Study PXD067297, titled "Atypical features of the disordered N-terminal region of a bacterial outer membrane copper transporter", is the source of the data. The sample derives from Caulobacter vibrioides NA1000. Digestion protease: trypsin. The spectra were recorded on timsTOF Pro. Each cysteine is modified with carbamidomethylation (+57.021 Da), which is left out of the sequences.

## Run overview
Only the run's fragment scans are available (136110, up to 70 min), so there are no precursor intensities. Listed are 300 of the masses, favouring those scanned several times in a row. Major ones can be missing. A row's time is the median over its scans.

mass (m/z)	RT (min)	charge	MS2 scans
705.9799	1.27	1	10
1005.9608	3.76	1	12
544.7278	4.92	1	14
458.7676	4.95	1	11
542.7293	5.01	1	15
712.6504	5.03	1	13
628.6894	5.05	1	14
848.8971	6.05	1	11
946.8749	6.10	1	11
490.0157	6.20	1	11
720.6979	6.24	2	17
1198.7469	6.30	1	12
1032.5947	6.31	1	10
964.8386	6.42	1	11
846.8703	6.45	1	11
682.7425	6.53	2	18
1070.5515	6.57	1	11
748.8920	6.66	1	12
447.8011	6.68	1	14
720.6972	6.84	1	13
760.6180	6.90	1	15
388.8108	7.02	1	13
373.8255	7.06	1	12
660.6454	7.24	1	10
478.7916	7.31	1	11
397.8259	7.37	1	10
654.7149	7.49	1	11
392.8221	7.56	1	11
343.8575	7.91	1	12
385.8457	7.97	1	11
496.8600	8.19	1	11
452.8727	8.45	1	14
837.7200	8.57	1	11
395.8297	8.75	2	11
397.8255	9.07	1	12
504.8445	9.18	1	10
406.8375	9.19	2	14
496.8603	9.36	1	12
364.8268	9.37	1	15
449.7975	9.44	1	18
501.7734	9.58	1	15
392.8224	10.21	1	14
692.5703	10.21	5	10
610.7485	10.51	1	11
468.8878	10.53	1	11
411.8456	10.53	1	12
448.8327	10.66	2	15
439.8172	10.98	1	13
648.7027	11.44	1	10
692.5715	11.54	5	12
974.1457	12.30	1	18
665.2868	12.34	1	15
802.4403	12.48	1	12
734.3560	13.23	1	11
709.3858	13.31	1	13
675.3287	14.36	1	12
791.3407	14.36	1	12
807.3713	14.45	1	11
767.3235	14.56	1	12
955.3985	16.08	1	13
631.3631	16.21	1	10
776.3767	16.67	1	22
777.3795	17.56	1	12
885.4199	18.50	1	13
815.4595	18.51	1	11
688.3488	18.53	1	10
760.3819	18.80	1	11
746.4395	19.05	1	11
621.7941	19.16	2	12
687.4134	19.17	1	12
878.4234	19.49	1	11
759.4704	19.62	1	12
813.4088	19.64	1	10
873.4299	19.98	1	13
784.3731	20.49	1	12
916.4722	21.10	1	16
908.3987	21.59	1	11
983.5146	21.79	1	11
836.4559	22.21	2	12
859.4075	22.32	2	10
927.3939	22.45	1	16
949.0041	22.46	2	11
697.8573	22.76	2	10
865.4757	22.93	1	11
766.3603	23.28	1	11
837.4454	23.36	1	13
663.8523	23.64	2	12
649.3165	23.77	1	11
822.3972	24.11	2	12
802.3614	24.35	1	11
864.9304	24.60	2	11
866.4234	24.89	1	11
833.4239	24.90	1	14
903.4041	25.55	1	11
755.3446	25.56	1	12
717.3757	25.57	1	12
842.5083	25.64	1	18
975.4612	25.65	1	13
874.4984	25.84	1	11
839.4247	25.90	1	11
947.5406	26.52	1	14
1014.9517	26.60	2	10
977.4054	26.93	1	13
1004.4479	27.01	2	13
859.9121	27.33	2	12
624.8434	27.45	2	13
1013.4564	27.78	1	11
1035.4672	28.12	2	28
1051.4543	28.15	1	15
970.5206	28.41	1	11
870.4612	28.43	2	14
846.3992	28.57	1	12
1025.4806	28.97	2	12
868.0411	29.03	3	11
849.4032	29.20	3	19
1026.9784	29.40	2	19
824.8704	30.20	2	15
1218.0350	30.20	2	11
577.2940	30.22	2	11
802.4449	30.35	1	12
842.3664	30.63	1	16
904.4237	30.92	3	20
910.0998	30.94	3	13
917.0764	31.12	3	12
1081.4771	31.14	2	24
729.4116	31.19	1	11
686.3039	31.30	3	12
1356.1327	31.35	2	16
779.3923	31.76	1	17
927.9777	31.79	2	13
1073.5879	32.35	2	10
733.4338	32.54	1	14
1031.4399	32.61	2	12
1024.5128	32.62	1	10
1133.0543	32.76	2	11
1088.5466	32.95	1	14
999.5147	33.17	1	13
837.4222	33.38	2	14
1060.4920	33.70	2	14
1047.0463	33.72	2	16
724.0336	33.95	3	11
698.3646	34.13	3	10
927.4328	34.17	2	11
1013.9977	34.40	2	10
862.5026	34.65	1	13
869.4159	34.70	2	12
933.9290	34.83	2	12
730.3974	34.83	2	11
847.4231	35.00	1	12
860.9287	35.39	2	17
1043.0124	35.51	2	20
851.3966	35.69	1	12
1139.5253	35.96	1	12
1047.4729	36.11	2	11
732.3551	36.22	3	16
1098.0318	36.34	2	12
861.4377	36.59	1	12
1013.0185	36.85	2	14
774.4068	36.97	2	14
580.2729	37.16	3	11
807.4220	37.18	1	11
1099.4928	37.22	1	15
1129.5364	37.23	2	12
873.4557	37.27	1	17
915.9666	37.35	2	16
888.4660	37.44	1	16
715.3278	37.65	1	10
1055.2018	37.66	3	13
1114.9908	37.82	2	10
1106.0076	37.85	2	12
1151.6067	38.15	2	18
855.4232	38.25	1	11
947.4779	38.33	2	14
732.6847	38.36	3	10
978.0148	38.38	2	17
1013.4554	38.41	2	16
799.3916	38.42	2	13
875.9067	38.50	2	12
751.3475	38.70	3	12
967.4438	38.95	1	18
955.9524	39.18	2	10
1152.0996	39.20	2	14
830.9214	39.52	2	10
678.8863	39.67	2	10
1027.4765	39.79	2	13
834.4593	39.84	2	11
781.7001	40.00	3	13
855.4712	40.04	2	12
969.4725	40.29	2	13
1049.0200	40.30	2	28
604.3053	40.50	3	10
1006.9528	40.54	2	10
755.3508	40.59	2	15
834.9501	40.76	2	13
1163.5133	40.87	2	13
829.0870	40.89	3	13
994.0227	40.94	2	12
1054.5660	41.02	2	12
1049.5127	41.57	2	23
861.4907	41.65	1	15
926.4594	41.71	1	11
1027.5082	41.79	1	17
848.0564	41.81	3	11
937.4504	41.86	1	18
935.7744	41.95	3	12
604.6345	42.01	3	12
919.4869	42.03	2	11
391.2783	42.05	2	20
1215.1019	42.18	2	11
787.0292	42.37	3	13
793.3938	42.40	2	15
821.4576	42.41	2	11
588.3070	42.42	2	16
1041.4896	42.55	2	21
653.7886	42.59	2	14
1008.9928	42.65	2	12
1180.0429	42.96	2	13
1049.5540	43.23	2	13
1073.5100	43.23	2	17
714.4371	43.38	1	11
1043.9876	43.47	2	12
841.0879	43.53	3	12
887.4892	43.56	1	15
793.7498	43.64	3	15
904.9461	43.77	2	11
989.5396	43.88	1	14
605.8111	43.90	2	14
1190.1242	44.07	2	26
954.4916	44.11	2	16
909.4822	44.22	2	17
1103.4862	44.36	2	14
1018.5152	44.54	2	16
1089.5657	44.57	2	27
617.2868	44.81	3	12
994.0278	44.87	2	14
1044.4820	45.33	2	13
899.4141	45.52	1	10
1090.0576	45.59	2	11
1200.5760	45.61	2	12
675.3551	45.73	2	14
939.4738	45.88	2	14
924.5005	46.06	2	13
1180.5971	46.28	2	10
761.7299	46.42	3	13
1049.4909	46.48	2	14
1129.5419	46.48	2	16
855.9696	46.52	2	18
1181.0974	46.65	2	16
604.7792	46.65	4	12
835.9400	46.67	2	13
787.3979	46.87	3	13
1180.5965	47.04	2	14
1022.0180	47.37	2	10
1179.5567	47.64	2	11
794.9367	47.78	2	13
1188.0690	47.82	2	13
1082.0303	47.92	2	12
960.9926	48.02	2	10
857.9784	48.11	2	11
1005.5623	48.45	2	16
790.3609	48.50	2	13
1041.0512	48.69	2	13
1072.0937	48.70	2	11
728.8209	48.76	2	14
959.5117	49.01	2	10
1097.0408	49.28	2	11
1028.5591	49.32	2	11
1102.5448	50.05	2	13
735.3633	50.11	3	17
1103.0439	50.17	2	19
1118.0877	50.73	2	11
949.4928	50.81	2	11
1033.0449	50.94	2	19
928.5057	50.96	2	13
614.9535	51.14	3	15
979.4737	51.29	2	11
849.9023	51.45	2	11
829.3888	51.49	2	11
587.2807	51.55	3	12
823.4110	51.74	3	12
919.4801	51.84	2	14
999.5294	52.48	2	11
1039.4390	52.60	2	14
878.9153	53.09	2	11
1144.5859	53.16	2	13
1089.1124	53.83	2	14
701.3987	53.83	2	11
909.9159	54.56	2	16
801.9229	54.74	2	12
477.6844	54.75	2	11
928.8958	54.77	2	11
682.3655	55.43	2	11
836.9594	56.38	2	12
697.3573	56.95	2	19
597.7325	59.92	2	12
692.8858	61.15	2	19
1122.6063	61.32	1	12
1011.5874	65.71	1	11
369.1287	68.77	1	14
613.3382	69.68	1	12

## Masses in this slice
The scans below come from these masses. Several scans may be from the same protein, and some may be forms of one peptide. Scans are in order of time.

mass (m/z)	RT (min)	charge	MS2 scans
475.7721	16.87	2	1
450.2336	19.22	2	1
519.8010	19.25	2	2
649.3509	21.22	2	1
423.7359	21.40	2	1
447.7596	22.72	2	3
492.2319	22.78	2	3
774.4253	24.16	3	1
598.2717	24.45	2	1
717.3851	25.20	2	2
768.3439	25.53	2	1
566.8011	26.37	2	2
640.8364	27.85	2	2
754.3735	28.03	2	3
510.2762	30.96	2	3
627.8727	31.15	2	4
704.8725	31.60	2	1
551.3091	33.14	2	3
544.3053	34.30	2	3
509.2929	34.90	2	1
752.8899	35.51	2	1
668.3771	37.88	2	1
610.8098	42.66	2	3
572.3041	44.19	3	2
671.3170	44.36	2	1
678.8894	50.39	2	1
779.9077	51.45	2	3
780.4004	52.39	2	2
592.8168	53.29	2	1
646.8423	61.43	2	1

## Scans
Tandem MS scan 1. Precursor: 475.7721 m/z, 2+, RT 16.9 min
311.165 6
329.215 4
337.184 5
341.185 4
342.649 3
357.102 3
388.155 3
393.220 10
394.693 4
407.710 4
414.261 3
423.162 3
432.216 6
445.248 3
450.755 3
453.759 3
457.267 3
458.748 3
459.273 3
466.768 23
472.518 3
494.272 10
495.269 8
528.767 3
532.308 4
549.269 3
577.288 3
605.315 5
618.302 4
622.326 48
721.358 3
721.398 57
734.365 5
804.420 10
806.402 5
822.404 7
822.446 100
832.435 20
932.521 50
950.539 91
What each peak is:
393.220: y3
494.272: y4
622.326: y5
721.398: y6
822.446: y7
329.215: b3
605.315: y5-NH3
466.768: parent-H2O^2+
950.539: parent
Likeliest peptide: KTVQTAFR (0.99)

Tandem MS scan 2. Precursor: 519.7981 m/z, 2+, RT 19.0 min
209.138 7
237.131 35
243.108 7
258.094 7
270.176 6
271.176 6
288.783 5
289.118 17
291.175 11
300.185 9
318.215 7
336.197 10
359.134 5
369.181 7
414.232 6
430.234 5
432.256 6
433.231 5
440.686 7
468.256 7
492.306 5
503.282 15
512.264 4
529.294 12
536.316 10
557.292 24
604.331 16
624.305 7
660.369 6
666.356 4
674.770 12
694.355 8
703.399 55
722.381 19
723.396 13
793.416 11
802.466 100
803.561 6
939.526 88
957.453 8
What each peak is:
503.282: y5
604.331: y6
703.399: y7
802.466: y8
939.526: y9
237.131: b2
336.197: b3
536.316: b5
722.381: b7
793.416: b8
414.232: y4-H2O
209.138: a2
Likeliest peptide: VHVVTADAVK (0.99)

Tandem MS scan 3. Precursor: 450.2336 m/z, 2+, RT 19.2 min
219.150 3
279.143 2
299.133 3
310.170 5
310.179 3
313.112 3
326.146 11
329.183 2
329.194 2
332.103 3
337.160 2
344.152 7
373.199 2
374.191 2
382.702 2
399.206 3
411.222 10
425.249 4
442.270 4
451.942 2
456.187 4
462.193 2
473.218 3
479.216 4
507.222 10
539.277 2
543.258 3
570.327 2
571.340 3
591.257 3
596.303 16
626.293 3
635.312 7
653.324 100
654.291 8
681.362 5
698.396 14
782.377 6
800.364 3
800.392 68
What each peak is:
310.179: y2
411.222: y3
539.277: y4
596.303: y5
653.324: y6
800.392: y7
635.312: y6-H2O
782.377: y7-H2O
219.150: a2
Likeliest peptide: VFGGQTYK (0.99)

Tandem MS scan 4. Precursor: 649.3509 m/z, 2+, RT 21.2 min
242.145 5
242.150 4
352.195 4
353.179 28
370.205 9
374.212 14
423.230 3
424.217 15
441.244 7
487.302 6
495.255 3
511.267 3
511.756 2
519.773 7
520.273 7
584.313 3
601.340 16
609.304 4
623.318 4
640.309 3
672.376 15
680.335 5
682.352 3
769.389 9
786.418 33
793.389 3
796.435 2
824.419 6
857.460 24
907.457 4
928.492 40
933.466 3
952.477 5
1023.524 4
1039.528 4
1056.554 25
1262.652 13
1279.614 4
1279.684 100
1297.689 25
What each peak is:
374.212: y4
487.302: y5
601.340: y6
672.376: y7
786.418: y8
857.460: y9
928.492: y10
1056.554: y11
242.150: b2
370.205: b3
441.244: b4
584.313: y6-NH3
769.389: y8-NH3
1039.528: y11-NH3
520.273: y11-NH3^2+
352.195: b3-H2O
353.179: b3-NH3
423.230: b4-H2O
424.217: b4-NH3
495.255: b5-NH3
609.304: b6-NH3
680.335: b7-NH3
793.389: b8-H2O
907.457: b9-NH3
1297.689: parent
Likeliest peptide: QLQAANANIGAAR (0.99)

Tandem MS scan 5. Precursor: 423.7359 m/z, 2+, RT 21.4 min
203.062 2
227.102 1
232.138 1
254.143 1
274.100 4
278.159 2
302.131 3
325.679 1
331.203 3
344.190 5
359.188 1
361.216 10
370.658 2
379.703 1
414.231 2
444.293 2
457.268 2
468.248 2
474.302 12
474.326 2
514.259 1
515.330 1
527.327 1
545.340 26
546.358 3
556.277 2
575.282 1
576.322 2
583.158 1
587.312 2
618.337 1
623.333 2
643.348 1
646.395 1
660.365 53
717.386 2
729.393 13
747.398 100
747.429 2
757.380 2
What each peak is:
361.216: y3
474.302: y4
545.340: y5
660.365: y6
747.398: y7
302.131: b3
344.190: y3-NH3
527.327: y5-H2O
729.393: y7-H2O
468.248: b5-H2O
Likeliest peptide: VSDALSVR (0.99)

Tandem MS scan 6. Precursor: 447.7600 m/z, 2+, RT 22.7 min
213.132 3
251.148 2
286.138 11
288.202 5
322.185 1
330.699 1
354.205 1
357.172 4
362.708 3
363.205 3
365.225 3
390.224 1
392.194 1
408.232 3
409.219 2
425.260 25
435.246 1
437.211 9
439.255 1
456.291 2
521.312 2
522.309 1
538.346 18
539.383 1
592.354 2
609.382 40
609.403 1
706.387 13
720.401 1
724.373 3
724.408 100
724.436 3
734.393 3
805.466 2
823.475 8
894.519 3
What each peak is:
288.202: y2
425.260: y3
538.346: y4
609.382: y5
724.408: y6
362.708: y6^2+
823.475: y7
286.138: b3
357.172: b4
720.401: b7
408.232: y3-NH3
521.312: y4-NH3
592.354: y5-NH3
805.466: y7-H2O
251.148: internal-IH
322.185: internal-AIH
437.211: internal-DAIH
Likeliest peptide: AVDAIHLR (0.99)

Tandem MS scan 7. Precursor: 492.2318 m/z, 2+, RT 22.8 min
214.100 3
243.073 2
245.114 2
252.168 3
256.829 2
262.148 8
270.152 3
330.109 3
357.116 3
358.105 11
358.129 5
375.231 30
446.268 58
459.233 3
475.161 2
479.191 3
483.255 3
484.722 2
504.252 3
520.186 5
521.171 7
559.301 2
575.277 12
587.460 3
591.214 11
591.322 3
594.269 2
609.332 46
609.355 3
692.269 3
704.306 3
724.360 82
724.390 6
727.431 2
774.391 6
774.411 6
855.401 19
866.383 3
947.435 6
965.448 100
What each peak is:
262.148: y2
375.231: y3
446.268: y4
609.332: y5
724.360: y6
855.401: y7
591.322: y5-H2O
243.073: b2-NH3
357.116: b3-H2O
358.105: b3-NH3
520.186: b4-H2O
521.171: b4-NH3
591.214: b5-H2O
704.306: b6-H2O
Likeliest peptide: QMDYALSR (0.99)

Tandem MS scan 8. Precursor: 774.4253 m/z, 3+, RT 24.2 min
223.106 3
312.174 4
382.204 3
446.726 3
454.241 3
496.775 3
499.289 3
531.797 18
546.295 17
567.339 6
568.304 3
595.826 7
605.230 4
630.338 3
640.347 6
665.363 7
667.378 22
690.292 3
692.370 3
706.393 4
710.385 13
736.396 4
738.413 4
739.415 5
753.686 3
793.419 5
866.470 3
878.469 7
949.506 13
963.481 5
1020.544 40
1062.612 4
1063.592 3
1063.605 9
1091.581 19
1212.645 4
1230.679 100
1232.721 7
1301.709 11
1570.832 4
What each peak is:
499.289: y5
667.378: y7
738.413: y8
866.470: y9
531.797: y11^2+
1230.679: y13
1301.709: y14
568.304: b6
710.385: b8
878.469: b10
949.506: b11
1020.544: b12
1091.581: b13
546.295: b13^2+
630.338: b15^2+
692.370: b8-H2O
1063.592: a13
Likeliest peptide: AEKPAAAAPAAAAPAPVQAPAPSPAK (0.90)

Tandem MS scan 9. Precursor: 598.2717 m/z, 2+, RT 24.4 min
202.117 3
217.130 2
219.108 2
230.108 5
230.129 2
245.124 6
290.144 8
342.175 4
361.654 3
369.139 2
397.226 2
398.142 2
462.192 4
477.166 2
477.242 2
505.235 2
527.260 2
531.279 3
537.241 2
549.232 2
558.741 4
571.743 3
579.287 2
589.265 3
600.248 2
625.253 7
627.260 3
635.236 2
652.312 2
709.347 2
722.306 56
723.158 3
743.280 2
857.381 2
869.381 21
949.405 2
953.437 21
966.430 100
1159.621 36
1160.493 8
What each peak is:
290.144: y2
462.192: y4
625.253: y5
722.306: y6
361.654: y6^2+
869.381: y7
966.430: y8
949.405: y8-NH3
202.117: a2
589.265: parent-H2O^2+
Likeliest peptide: TQPFPYGDDR (0.99)

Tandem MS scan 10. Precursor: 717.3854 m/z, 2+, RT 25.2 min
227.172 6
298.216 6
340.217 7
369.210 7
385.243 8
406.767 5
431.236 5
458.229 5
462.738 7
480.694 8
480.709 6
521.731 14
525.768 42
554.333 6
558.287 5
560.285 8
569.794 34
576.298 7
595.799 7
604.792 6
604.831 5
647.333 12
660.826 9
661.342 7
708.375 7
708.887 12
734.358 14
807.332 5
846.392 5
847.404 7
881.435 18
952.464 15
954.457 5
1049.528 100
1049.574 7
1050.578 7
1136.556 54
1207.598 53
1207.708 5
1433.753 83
What each peak is:
576.298: y5
647.333: y6
734.358: y7
881.435: y8
952.464: y9
1049.528: y10
1136.556: y11
1207.598: y12
227.172: b2
298.216: b3
385.243: b4
558.287: y5-H2O
595.799: y12-NH3^2+
708.375: parent-H2O^2+
1433.753: parent
369.210: internal-IASP
Likeliest peptide: LIASPAFSAEDKGK (0.99)

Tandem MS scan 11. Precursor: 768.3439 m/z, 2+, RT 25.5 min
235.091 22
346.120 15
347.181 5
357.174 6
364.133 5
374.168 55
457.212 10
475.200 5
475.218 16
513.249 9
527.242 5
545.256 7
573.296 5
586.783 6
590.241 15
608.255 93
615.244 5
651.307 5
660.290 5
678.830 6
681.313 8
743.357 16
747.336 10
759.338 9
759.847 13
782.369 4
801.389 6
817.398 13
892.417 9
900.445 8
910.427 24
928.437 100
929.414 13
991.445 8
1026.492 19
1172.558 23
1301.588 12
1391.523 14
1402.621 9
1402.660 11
What each peak is:
235.091: y2
364.133: y3
608.255: y5
991.445: y9
357.174: b4
545.256: b6
743.357: b8
928.437: b10
1172.558: b12
1301.588: b13
1402.660: b14
346.120: y3-H2O
590.241: y5-H2O
527.242: b6-H2O
782.369: b9-H2O
910.427: b10-H2O
900.445: a10
759.338: parent-H2O^2+
759.847: parent-NH3^2+
475.218: internal-PFET
Likeliest peptide: TPASTSPTGQPFETD (0.99)

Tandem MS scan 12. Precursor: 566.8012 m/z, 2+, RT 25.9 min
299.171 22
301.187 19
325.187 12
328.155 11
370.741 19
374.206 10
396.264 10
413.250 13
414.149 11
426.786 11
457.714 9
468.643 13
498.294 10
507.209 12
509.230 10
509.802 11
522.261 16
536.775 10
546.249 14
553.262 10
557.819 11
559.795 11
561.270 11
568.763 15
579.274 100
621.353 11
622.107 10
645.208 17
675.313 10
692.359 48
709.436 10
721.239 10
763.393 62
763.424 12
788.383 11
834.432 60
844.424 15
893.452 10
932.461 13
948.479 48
What each peak is:
522.261: y4
579.274: y5
692.359: y6
763.393: y7
834.432: y8
948.479: y9
299.171: b3
561.270: y5-H2O
Likeliest peptide: ALNAALGPDYK (0.99)

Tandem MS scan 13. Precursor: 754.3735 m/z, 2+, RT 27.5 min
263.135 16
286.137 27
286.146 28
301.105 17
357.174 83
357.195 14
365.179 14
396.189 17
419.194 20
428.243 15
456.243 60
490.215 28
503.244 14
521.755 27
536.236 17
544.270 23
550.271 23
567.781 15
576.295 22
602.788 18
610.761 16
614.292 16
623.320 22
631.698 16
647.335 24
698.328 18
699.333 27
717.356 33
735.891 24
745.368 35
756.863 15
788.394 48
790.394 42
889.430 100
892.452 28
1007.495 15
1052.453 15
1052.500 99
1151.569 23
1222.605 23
What each peak is:
419.194: y3
717.356: y6
788.394: y7
889.430: y8
1052.500: y9
1151.569: y10
576.295: y10^2+
1222.605: y11
286.137: b3
357.174: b4
456.243: b5
699.333: y6-H2O
567.781: y10-NH3^2+
745.368: parent-H2O^2+
Likeliest peptide: ADVAVYTAQVAQ(deam)DR (0.65) or ADVAVYTAQ(deam)VAQDR (0.30)

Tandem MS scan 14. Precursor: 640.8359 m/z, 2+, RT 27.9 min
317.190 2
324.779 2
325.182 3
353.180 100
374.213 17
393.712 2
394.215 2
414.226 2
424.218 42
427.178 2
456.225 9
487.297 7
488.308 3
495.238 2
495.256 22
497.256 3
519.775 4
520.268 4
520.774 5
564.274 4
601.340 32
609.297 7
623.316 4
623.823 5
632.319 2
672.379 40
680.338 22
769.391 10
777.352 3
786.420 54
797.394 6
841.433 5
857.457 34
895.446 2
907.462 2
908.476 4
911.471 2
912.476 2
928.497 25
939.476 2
Against scan 4, this peptide measures about 17.03 Da lighter. Shared peaks include that scan's y4, y5, y6, y7, y8, y9 and y10. Moved by the same mass: scan 4's b3 to 353.180, b4 to 424.218.
What each peak is:
317.190: y3
374.213: y4
487.297: y5
601.340: y6
672.379: y7
786.420: y8
393.712: y8^2+
857.457: y9
928.497: y10
353.180: b3
424.218: b4
495.256: b5
609.297: b6
680.338: b7
907.462: b9
769.391: y8-NH3
911.471: y10-NH3
520.268: y11-NH3^2+
777.352: b8-NH3
325.182: a3
632.319: parent-NH3^2+
520.774: y11-NH3^2+ isotope
Likeliest peptide: (pyro)-QLQAANANIGAAR (0.99)

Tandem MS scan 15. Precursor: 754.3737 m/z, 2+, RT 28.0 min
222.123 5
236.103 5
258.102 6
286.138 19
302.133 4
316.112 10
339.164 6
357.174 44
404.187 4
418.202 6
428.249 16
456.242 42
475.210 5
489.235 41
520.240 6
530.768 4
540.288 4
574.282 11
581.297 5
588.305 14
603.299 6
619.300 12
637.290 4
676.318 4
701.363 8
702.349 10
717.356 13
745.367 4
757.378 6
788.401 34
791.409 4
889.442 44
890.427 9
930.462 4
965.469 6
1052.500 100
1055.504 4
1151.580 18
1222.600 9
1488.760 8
What each peak is:
418.202: y3
489.235: y4
588.305: y5
717.356: y6
788.401: y7
889.442: y8
1052.500: y9
1151.580: y10
1222.600: y11
286.138: b3
357.174: b4
456.242: b5
619.300: b6
791.409: b8
603.299: y11-NH3^2+
339.164: b4-H2O
702.349: b7-H2O
428.249: a5
745.367: parent-H2O^2+
302.133: internal-TAQ(deam)
Likeliest peptide: ADVAVYTAQ(deam)VAQDR (0.99)

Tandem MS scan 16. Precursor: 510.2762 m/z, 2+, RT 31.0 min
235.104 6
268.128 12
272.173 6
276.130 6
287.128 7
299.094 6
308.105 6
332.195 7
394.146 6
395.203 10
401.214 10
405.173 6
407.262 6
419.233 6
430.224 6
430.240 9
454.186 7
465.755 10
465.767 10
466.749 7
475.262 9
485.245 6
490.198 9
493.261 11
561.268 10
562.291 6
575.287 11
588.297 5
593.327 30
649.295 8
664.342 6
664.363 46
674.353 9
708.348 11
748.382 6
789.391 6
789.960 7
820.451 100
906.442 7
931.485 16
What each peak is:
407.262: y3
593.327: y5
664.363: y6
820.451: y8
931.485: y9-NH3
465.755: y9-H2O^2+
332.195: internal-AFL
Likeliest peptide: AQGVADAFLK (0.90)

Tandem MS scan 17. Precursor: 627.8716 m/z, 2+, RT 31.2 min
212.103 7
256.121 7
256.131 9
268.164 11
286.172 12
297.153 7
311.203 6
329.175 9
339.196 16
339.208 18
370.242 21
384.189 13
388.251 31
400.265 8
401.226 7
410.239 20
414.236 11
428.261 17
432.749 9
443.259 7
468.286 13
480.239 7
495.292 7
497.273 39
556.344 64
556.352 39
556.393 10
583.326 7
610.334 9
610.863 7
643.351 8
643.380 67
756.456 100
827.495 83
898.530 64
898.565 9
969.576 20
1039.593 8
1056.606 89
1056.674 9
What each peak is:
388.251: y3
556.344: y5
643.380: y6
756.456: y7
827.495: y8
898.530: y9
969.576: y10
1056.606: y11
286.172: b3
370.242: y3-H2O
1039.593: y11-NH3
268.164: b3-H2O
339.208: b4-H2O
410.239: b5-H2O
297.153: internal-PAQ
384.189: internal-SPAQ
Likeliest peptide: VVSAAALSPAQLK (0.99)

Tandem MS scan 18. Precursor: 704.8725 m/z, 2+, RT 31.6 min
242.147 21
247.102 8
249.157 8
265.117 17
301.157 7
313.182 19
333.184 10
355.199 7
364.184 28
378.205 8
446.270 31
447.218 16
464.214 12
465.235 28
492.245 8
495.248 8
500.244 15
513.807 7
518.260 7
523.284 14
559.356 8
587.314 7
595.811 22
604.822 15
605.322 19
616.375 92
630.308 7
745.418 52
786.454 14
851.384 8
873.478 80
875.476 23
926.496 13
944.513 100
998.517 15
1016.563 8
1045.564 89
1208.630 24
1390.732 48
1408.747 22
What each peak is:
333.184: y3
446.270: y4
559.356: y5
616.375: y6
745.418: y7
873.478: y8
944.513: y9
1045.564: y10
523.284: y10^2+
1208.630: y11
604.822: y11^2+
364.184: b3
465.235: b4
926.496: y9-H2O
595.811: y11-H2O^2+
447.218: b4-H2O
518.260: b5-H2O
1408.747: parent
265.117: internal-YT
464.214: internal-YTAQ
605.322: y11^2+ isotope
Likeliest peptide: SLYTAQQ(deam)GLISAR (0.99)

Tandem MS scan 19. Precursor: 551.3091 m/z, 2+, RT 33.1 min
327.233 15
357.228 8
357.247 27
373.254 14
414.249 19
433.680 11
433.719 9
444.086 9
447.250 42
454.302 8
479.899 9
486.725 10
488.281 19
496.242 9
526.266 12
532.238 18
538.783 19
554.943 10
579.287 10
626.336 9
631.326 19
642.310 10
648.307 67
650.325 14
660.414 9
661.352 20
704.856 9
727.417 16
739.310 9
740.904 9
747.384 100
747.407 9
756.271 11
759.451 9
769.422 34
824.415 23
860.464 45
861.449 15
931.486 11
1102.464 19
What each peak is:
373.254: y3
488.281: y4
648.307: y5
747.384: y6
860.464: y7
454.302: b5
Likeliest peptide: GAIIVCDVVR (0.99)

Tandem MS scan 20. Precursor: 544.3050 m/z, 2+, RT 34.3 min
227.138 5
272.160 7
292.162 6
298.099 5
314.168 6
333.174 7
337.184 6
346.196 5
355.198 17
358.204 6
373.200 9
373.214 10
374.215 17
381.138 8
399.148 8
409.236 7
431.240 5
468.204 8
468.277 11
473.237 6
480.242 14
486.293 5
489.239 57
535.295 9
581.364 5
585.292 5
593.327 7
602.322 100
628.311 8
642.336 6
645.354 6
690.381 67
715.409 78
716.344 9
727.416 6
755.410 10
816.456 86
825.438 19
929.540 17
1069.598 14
What each peak is:
374.215: y3
489.239: y4
602.322: y5
715.409: y6
358.204: y6^2+
816.456: y7
929.540: y8
272.160: b3
373.214: b4
486.293: b5
585.292: y5-NH3
355.198: b4-H2O
468.277: b5-H2O
581.364: b6-H2O
535.295: parent-H2O^2+
Likeliest peptide: SALTLLDAQR (0.99)

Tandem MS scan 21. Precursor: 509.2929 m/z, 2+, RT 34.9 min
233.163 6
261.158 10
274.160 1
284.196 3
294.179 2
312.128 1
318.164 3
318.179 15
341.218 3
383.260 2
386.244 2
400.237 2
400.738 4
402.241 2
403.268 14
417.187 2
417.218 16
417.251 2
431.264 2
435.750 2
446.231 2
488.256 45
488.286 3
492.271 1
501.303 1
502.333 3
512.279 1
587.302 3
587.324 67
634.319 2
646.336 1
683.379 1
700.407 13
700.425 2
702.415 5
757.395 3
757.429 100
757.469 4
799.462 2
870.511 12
What each peak is:
417.218: y4
488.256: y5
587.324: y6
700.407: y7
757.429: y8
870.511: y9
261.158: b2
318.179: b3
431.264: b4
683.379: y7-NH3
233.163: a2
403.268: a4
284.196: internal-LGL
341.218: internal-GLVA
Likeliest peptide: FLGLVAANGR (0.99)

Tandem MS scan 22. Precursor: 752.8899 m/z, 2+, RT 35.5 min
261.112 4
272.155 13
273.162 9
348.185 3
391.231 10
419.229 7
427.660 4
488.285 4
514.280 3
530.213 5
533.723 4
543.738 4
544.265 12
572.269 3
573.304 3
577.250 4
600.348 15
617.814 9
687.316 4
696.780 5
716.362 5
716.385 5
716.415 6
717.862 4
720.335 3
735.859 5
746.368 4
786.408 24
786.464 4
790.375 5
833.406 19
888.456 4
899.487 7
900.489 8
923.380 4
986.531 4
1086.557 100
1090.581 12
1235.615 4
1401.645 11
What each peak is:
833.406: y8
1086.557: y11
419.229: b4
573.304: b6
986.531: b11
391.231: a4
Likeliest peptide: SALFPGVSGAVSEQR (0.90)

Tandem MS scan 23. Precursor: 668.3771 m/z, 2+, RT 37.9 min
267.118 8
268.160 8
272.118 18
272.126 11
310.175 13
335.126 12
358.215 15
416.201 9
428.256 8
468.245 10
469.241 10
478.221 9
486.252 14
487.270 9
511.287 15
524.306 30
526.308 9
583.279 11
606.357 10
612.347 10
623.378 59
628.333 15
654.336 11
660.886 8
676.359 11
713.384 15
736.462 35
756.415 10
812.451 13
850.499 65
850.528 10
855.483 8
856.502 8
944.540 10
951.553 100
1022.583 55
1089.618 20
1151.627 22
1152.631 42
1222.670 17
What each peak is:
310.175: y2
524.306: y4
623.378: y5
736.462: y6
850.499: y7
951.553: y8
1022.583: y9
1151.627: y10
1222.670: y11
486.252: b5
713.384: b7
812.451: b8
606.357: y5-NH3
468.245: b5-H2O
583.279: b6-NH3
272.126: internal-AQ(deam)A
Likeliest peptide: LAQ(deam)ATNLVTLYK (0.99)

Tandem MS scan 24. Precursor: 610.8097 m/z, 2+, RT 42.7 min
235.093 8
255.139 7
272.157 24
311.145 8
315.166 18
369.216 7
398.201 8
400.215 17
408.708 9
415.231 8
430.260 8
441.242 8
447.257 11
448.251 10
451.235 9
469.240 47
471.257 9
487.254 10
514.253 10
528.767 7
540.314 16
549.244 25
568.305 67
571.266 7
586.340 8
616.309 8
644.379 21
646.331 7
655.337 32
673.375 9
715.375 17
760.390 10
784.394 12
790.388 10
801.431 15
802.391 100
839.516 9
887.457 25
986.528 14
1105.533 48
Relative to scan 22, the neutral mass is about 284.16 Da lighter. Shared peaks include that scan's b11. Shifted by that mass: scan 22's y8 to 549.244 (y6 here), y11 to 802.391 (y9 here).
What each peak is:
235.093: y2
549.244: y6
802.391: y9
272.157: b3
887.457: b10
986.528: b11
784.394: y9-H2O
315.166: internal-VSGA
398.201: internal-PGVSG
415.231: internal-LFPG
469.240: internal-PGVSGA
Likeliest peptide: SALFPGVSGAVSE (0.80)

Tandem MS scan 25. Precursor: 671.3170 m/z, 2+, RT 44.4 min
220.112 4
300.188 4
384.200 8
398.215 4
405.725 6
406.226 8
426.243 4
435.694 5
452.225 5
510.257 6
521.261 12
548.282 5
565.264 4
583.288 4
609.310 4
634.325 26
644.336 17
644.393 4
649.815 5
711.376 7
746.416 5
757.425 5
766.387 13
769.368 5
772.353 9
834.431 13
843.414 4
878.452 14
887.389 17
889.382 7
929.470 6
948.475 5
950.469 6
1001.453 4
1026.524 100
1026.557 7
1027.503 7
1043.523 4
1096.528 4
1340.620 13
What each peak is:
644.336: y5
757.425: y6
929.470: y8
1026.524: y9
384.200: internal-FVH
Likeliest peptide: DAEPGDIFVHIE (0.85)

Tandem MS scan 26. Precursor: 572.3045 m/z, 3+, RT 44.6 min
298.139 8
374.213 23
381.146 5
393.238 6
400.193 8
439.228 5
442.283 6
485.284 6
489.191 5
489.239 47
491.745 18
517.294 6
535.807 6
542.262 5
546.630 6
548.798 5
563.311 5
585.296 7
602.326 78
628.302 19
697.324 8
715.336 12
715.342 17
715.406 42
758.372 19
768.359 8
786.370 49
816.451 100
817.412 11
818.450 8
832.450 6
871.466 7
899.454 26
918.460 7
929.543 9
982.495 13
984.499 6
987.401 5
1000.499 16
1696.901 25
Compared with scan 20, this peptide measures about 627.30 Da heavier. Shared peaks include that scan's y3, y4, y5, y6, y7 and y8. Moved by the same mass: scan 20's b3 to 899.454 (b9 here), b4 to 1000.499 (b10 here).
What each peak is:
374.213: y3
489.239: y4
602.326: y5
715.406: y6
816.451: y7
929.543: y8
400.193: b4
628.302: b6
715.336: b7
786.370: b8
899.454: b9
1000.499: b10
585.296: y5-NH3
697.324: b7-H2O
768.359: b8-H2O
982.495: b10-H2O
491.745: b10-H2O^2+
758.372: a8
Likeliest peptide: RDAGLDSALTLLDAQR (0.99)

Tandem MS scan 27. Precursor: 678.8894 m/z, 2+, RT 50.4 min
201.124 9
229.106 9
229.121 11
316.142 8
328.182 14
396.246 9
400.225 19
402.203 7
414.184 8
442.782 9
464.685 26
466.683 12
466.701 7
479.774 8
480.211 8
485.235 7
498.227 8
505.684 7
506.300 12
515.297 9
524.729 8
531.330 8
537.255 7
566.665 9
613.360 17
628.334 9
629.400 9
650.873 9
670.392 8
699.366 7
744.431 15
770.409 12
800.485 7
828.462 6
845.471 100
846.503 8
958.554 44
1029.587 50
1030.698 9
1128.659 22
What each peak is:
629.400: y6
744.431: y7
845.471: y8
958.554: y9
479.774: y9^2+
1029.587: y10
515.297: y10^2+
1128.659: y11
229.121: b2
328.182: b3
613.360: b6
828.462: y8-NH3
506.300: y10-H2O^2+
201.124: a2
Likeliest peptide: DLVALTDVQAALK (0.99)

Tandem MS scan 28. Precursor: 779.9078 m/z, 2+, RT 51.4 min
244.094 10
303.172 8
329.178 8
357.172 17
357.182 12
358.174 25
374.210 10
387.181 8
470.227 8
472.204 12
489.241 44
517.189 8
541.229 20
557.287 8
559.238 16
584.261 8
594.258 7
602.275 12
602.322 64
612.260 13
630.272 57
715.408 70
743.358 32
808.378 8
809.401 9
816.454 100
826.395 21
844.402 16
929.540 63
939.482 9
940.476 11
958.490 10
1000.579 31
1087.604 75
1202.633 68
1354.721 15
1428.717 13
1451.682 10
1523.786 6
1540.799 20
Relative to scan 26, the neutral mass is about 156.09 Da lighter. The peaks in common include that scan's y3, y4, y5, y6, y7 and y8. Moved by the same mass: scan 26's b6 to 472.204 (b5 here), b7 to 559.238 (b6 here), b8 to 630.272 (b7 here), b9 to 743.358 (b8 here), b10 to 844.402 (b9 here).
What each peak is:
303.172: y2
374.210: y3
489.241: y4
602.322: y5
715.408: y6
816.454: y7
929.540: y8
1000.579: y9
1087.604: y10
1202.633: y11
244.094: b3
357.182: b4
472.204: b5
559.238: b6
630.272: b7
743.358: b8
844.402: b9
1354.721: y13-H2O
541.229: b6-H2O
612.260: b7-H2O
826.395: b9-H2O
939.482: b10-H2O
602.275: a7
Likeliest peptide: DAGLDSALTLLDAQR (0.99)

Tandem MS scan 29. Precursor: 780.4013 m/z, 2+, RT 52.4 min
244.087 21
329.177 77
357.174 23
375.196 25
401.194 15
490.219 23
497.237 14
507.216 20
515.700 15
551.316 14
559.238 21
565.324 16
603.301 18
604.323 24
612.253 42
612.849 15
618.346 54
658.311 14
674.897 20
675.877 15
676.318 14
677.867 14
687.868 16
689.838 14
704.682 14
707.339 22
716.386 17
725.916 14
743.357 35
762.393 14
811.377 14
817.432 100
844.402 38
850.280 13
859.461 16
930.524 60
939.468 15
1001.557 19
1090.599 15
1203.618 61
Compared with scan 28, the neutral mass is about 0.99 Da heavier. Shared peaks include that scan's b3, b4, b6, b8 and b9. Shifted by that mass: scan 28's y3 to 375.196, y4 to 490.219, y5 to 603.301, y6 to 716.386, y7 to 817.432.
What each peak is:
375.196: y3
490.219: y4
603.301: y5
716.386: y6
817.432: y7
930.524: y8
1001.557: y9
1203.618: y11
244.087: b3
357.174: b4
559.238: b6
743.357: b8
844.402: b9
612.253: b7-H2O
939.468: b10-H2O
329.177: a4
Likeliest peptide: DAGLDSALTLLDAQ(deam)R (0.95)

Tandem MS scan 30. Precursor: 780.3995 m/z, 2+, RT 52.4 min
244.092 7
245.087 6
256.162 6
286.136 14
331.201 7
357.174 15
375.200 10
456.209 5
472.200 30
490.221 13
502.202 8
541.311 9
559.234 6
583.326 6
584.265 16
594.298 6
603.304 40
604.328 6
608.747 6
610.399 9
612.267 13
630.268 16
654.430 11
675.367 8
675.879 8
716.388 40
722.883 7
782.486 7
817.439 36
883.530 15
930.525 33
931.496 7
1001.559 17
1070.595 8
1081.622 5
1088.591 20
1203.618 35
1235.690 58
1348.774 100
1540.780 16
Same precursor as scan 29 and at about the same time. The peaks in common include scan 29's y3, y4, y5, y6, y7, y8, y9 and y11.
What each peak is:
375.200: y3
490.221: y4
603.304: y5
716.388: y6
817.439: y7
930.525: y8
1001.559: y9
1088.591: y10
1203.618: y11
722.883: y14^2+
244.092: b3
357.174: b4
472.200: b5
559.234: b6
630.268: b7
1070.595: y10-H2O
612.267: b7-H2O
286.136: internal-GLD
Likeliest peptide: DAGLDSALTLLDAQ(deam)R (0.95)

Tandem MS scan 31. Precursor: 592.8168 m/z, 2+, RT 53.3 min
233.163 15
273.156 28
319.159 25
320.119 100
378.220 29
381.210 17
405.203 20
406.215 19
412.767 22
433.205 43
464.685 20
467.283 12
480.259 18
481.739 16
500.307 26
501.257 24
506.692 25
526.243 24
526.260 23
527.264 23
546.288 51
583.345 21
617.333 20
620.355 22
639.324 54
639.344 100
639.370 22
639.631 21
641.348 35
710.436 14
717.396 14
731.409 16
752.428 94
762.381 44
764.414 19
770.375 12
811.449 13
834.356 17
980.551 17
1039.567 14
What each peak is:
526.260: y5
639.344: y6
752.428: y7
980.551: y9
320.119: b3
433.205: b4
546.288: b5
Likeliest peptide: FGDILLALDAH (0.99)

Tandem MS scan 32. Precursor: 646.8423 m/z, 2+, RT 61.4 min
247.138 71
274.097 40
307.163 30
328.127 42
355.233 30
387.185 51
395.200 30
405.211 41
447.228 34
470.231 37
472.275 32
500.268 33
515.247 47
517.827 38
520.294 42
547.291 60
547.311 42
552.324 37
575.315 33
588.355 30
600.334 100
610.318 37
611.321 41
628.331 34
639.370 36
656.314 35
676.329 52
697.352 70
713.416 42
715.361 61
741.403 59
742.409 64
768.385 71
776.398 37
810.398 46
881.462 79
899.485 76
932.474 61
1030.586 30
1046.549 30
What each peak is:
387.185: b4
500.268: b5
628.331: b7
741.403: b8
899.485: b10
1046.549: b11
447.228: y4-H2O
610.318: b7-H2O
881.462: b10-H2O
472.275: a5
600.334: a7
713.416: a8
355.233: internal-LLGA
405.211: internal-SAFV
Likeliest peptide: TGDLLGAISAFVE (0.99)

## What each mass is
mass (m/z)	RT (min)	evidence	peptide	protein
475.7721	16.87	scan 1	KTVQTAFR	Outer membrane efflux protein (A0A0H3C7Y7)
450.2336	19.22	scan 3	VFGGQTYK	Tas protein (A0A0H3CEA3)
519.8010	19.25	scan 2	VHVVTADAVK	Uncharacterized protein (A0A0H3C7N4)
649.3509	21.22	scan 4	QLQAANANIGAAR	Outer membrane efflux protein (A0A0H3C7Y7)
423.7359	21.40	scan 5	VSDALSVR	Outer membrane efflux protein (A0A0H3C7Y7)
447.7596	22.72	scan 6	AVDAIHLR	Tas protein (A0A0H3CEA3)
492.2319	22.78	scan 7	QMDYALSR	Tas protein (A0A0H3CEA3)
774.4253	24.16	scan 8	AEKPAAAAPAAAAPAPVQAPAPSPAK	Uncharacterized protein (A0A0H3C7N4)
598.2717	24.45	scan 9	TQPFPYGDDR	Acetyltransferase (A0A0H3C5W8)
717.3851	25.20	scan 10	LIASPAFSAEDKGK	atpH
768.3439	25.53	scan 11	TPASTSPTGQPFETD	Outer membrane efflux protein (A0A0H3C7Y7)
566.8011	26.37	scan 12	ALNAALGPDYK	Uncharacterized protein (A0A0H3ICS0)
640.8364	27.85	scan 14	(pyro)-QLQAANANIGAAR	Outer membrane efflux protein (A0A0H3C7Y7)
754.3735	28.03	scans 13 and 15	ADVAVYTAQ(deam)VAQDR	Outer membrane efflux protein (A0A0H3C7Y7)
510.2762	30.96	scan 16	AQGVADAFLK	Uncharacterized protein (A0A0H3C7N4)
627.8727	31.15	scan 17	VVSAAALSPAQLK	atpH
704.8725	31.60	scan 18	SLYTAQQ(deam)GLISAR	Outer membrane efflux protein (A0A0H3C7Y7)
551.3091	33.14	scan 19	GAIIVCDVVR	cspD
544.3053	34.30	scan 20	SALTLLDAQR	Outer membrane efflux protein (A0A0H3C7Y7)
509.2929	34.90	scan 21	FLGLVAANGR	atpH
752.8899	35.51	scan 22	SALFPGVSGAVSEQR	Outer membrane efflux protein (A0A0H3C7Y7)
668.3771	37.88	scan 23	LAQ(deam)ATNLVTLYK	Outer membrane efflux protein (A0A0H3C7Y7)
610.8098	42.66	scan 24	SALFPGVSGAVSE (uncertain)	Outer membrane efflux protein (A0A0H3C7Y7), if the peptide is right
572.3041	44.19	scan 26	RDAGLDSALTLLDAQR	Outer membrane efflux protein (A0A0H3C7Y7)
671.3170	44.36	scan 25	DAEPGDIFVHIE	cspD
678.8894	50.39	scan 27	DLVALTDVQAALK	Uncharacterized protein (A0A0H3C7N4)
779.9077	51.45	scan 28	DAGLDSALTLLDAQR	Outer membrane efflux protein (A0A0H3C7Y7)
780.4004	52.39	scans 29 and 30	DAGLDSALTLLDAQ(deam)R	Outer membrane efflux protein (A0A0H3C7Y7)
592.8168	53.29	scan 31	FGDILLALDAH	Tas protein (A0A0H3CEA3)
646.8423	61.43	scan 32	TGDLLGAISAFVE	atpH

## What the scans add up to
- Scans 1, 4, 5, 11, 13, 14, 15, 18, 20, 22, 23, 26, 28, 29 and 30: 11 peptides of Outer membrane efflux protein (CCNA_00849, A0A0H3C7Y7). These scans cover residues 95-109, 112-126, 231-244, 295-307, 374-381, 383-390 and 418-458 of its 467 residues. Scan 24 may belong here too.
- Scans 2, 8, 16 and 27: 4 peptides of Uncharacterized protein (CCNA_00729, A0A0H3C7N4). These scans cover residues 27-36, 127-136, 158-183 and 247-259 of its 434 residues.
- Scans 3, 6, 7 and 31: 4 peptides of Tas protein (CCNA_03777, A0A0H3CEA3). These scans cover residues 35-42, 145-152, 161-171 and 337-344 of its 350 residues.
- Scans 10, 17, 21 and 32: 4 peptides of ATP synthase subunit delta (atpH, B8H5I3). These scans cover residues 51-64, 82-104 and 117-129 of its 184 residues.
- Scans 19 and 25: 2 peptides of Cold shock protein cspD (cspD, A0A0H3C7D5). These scans cover residues 65-74 and 148-159 of its 196 residues.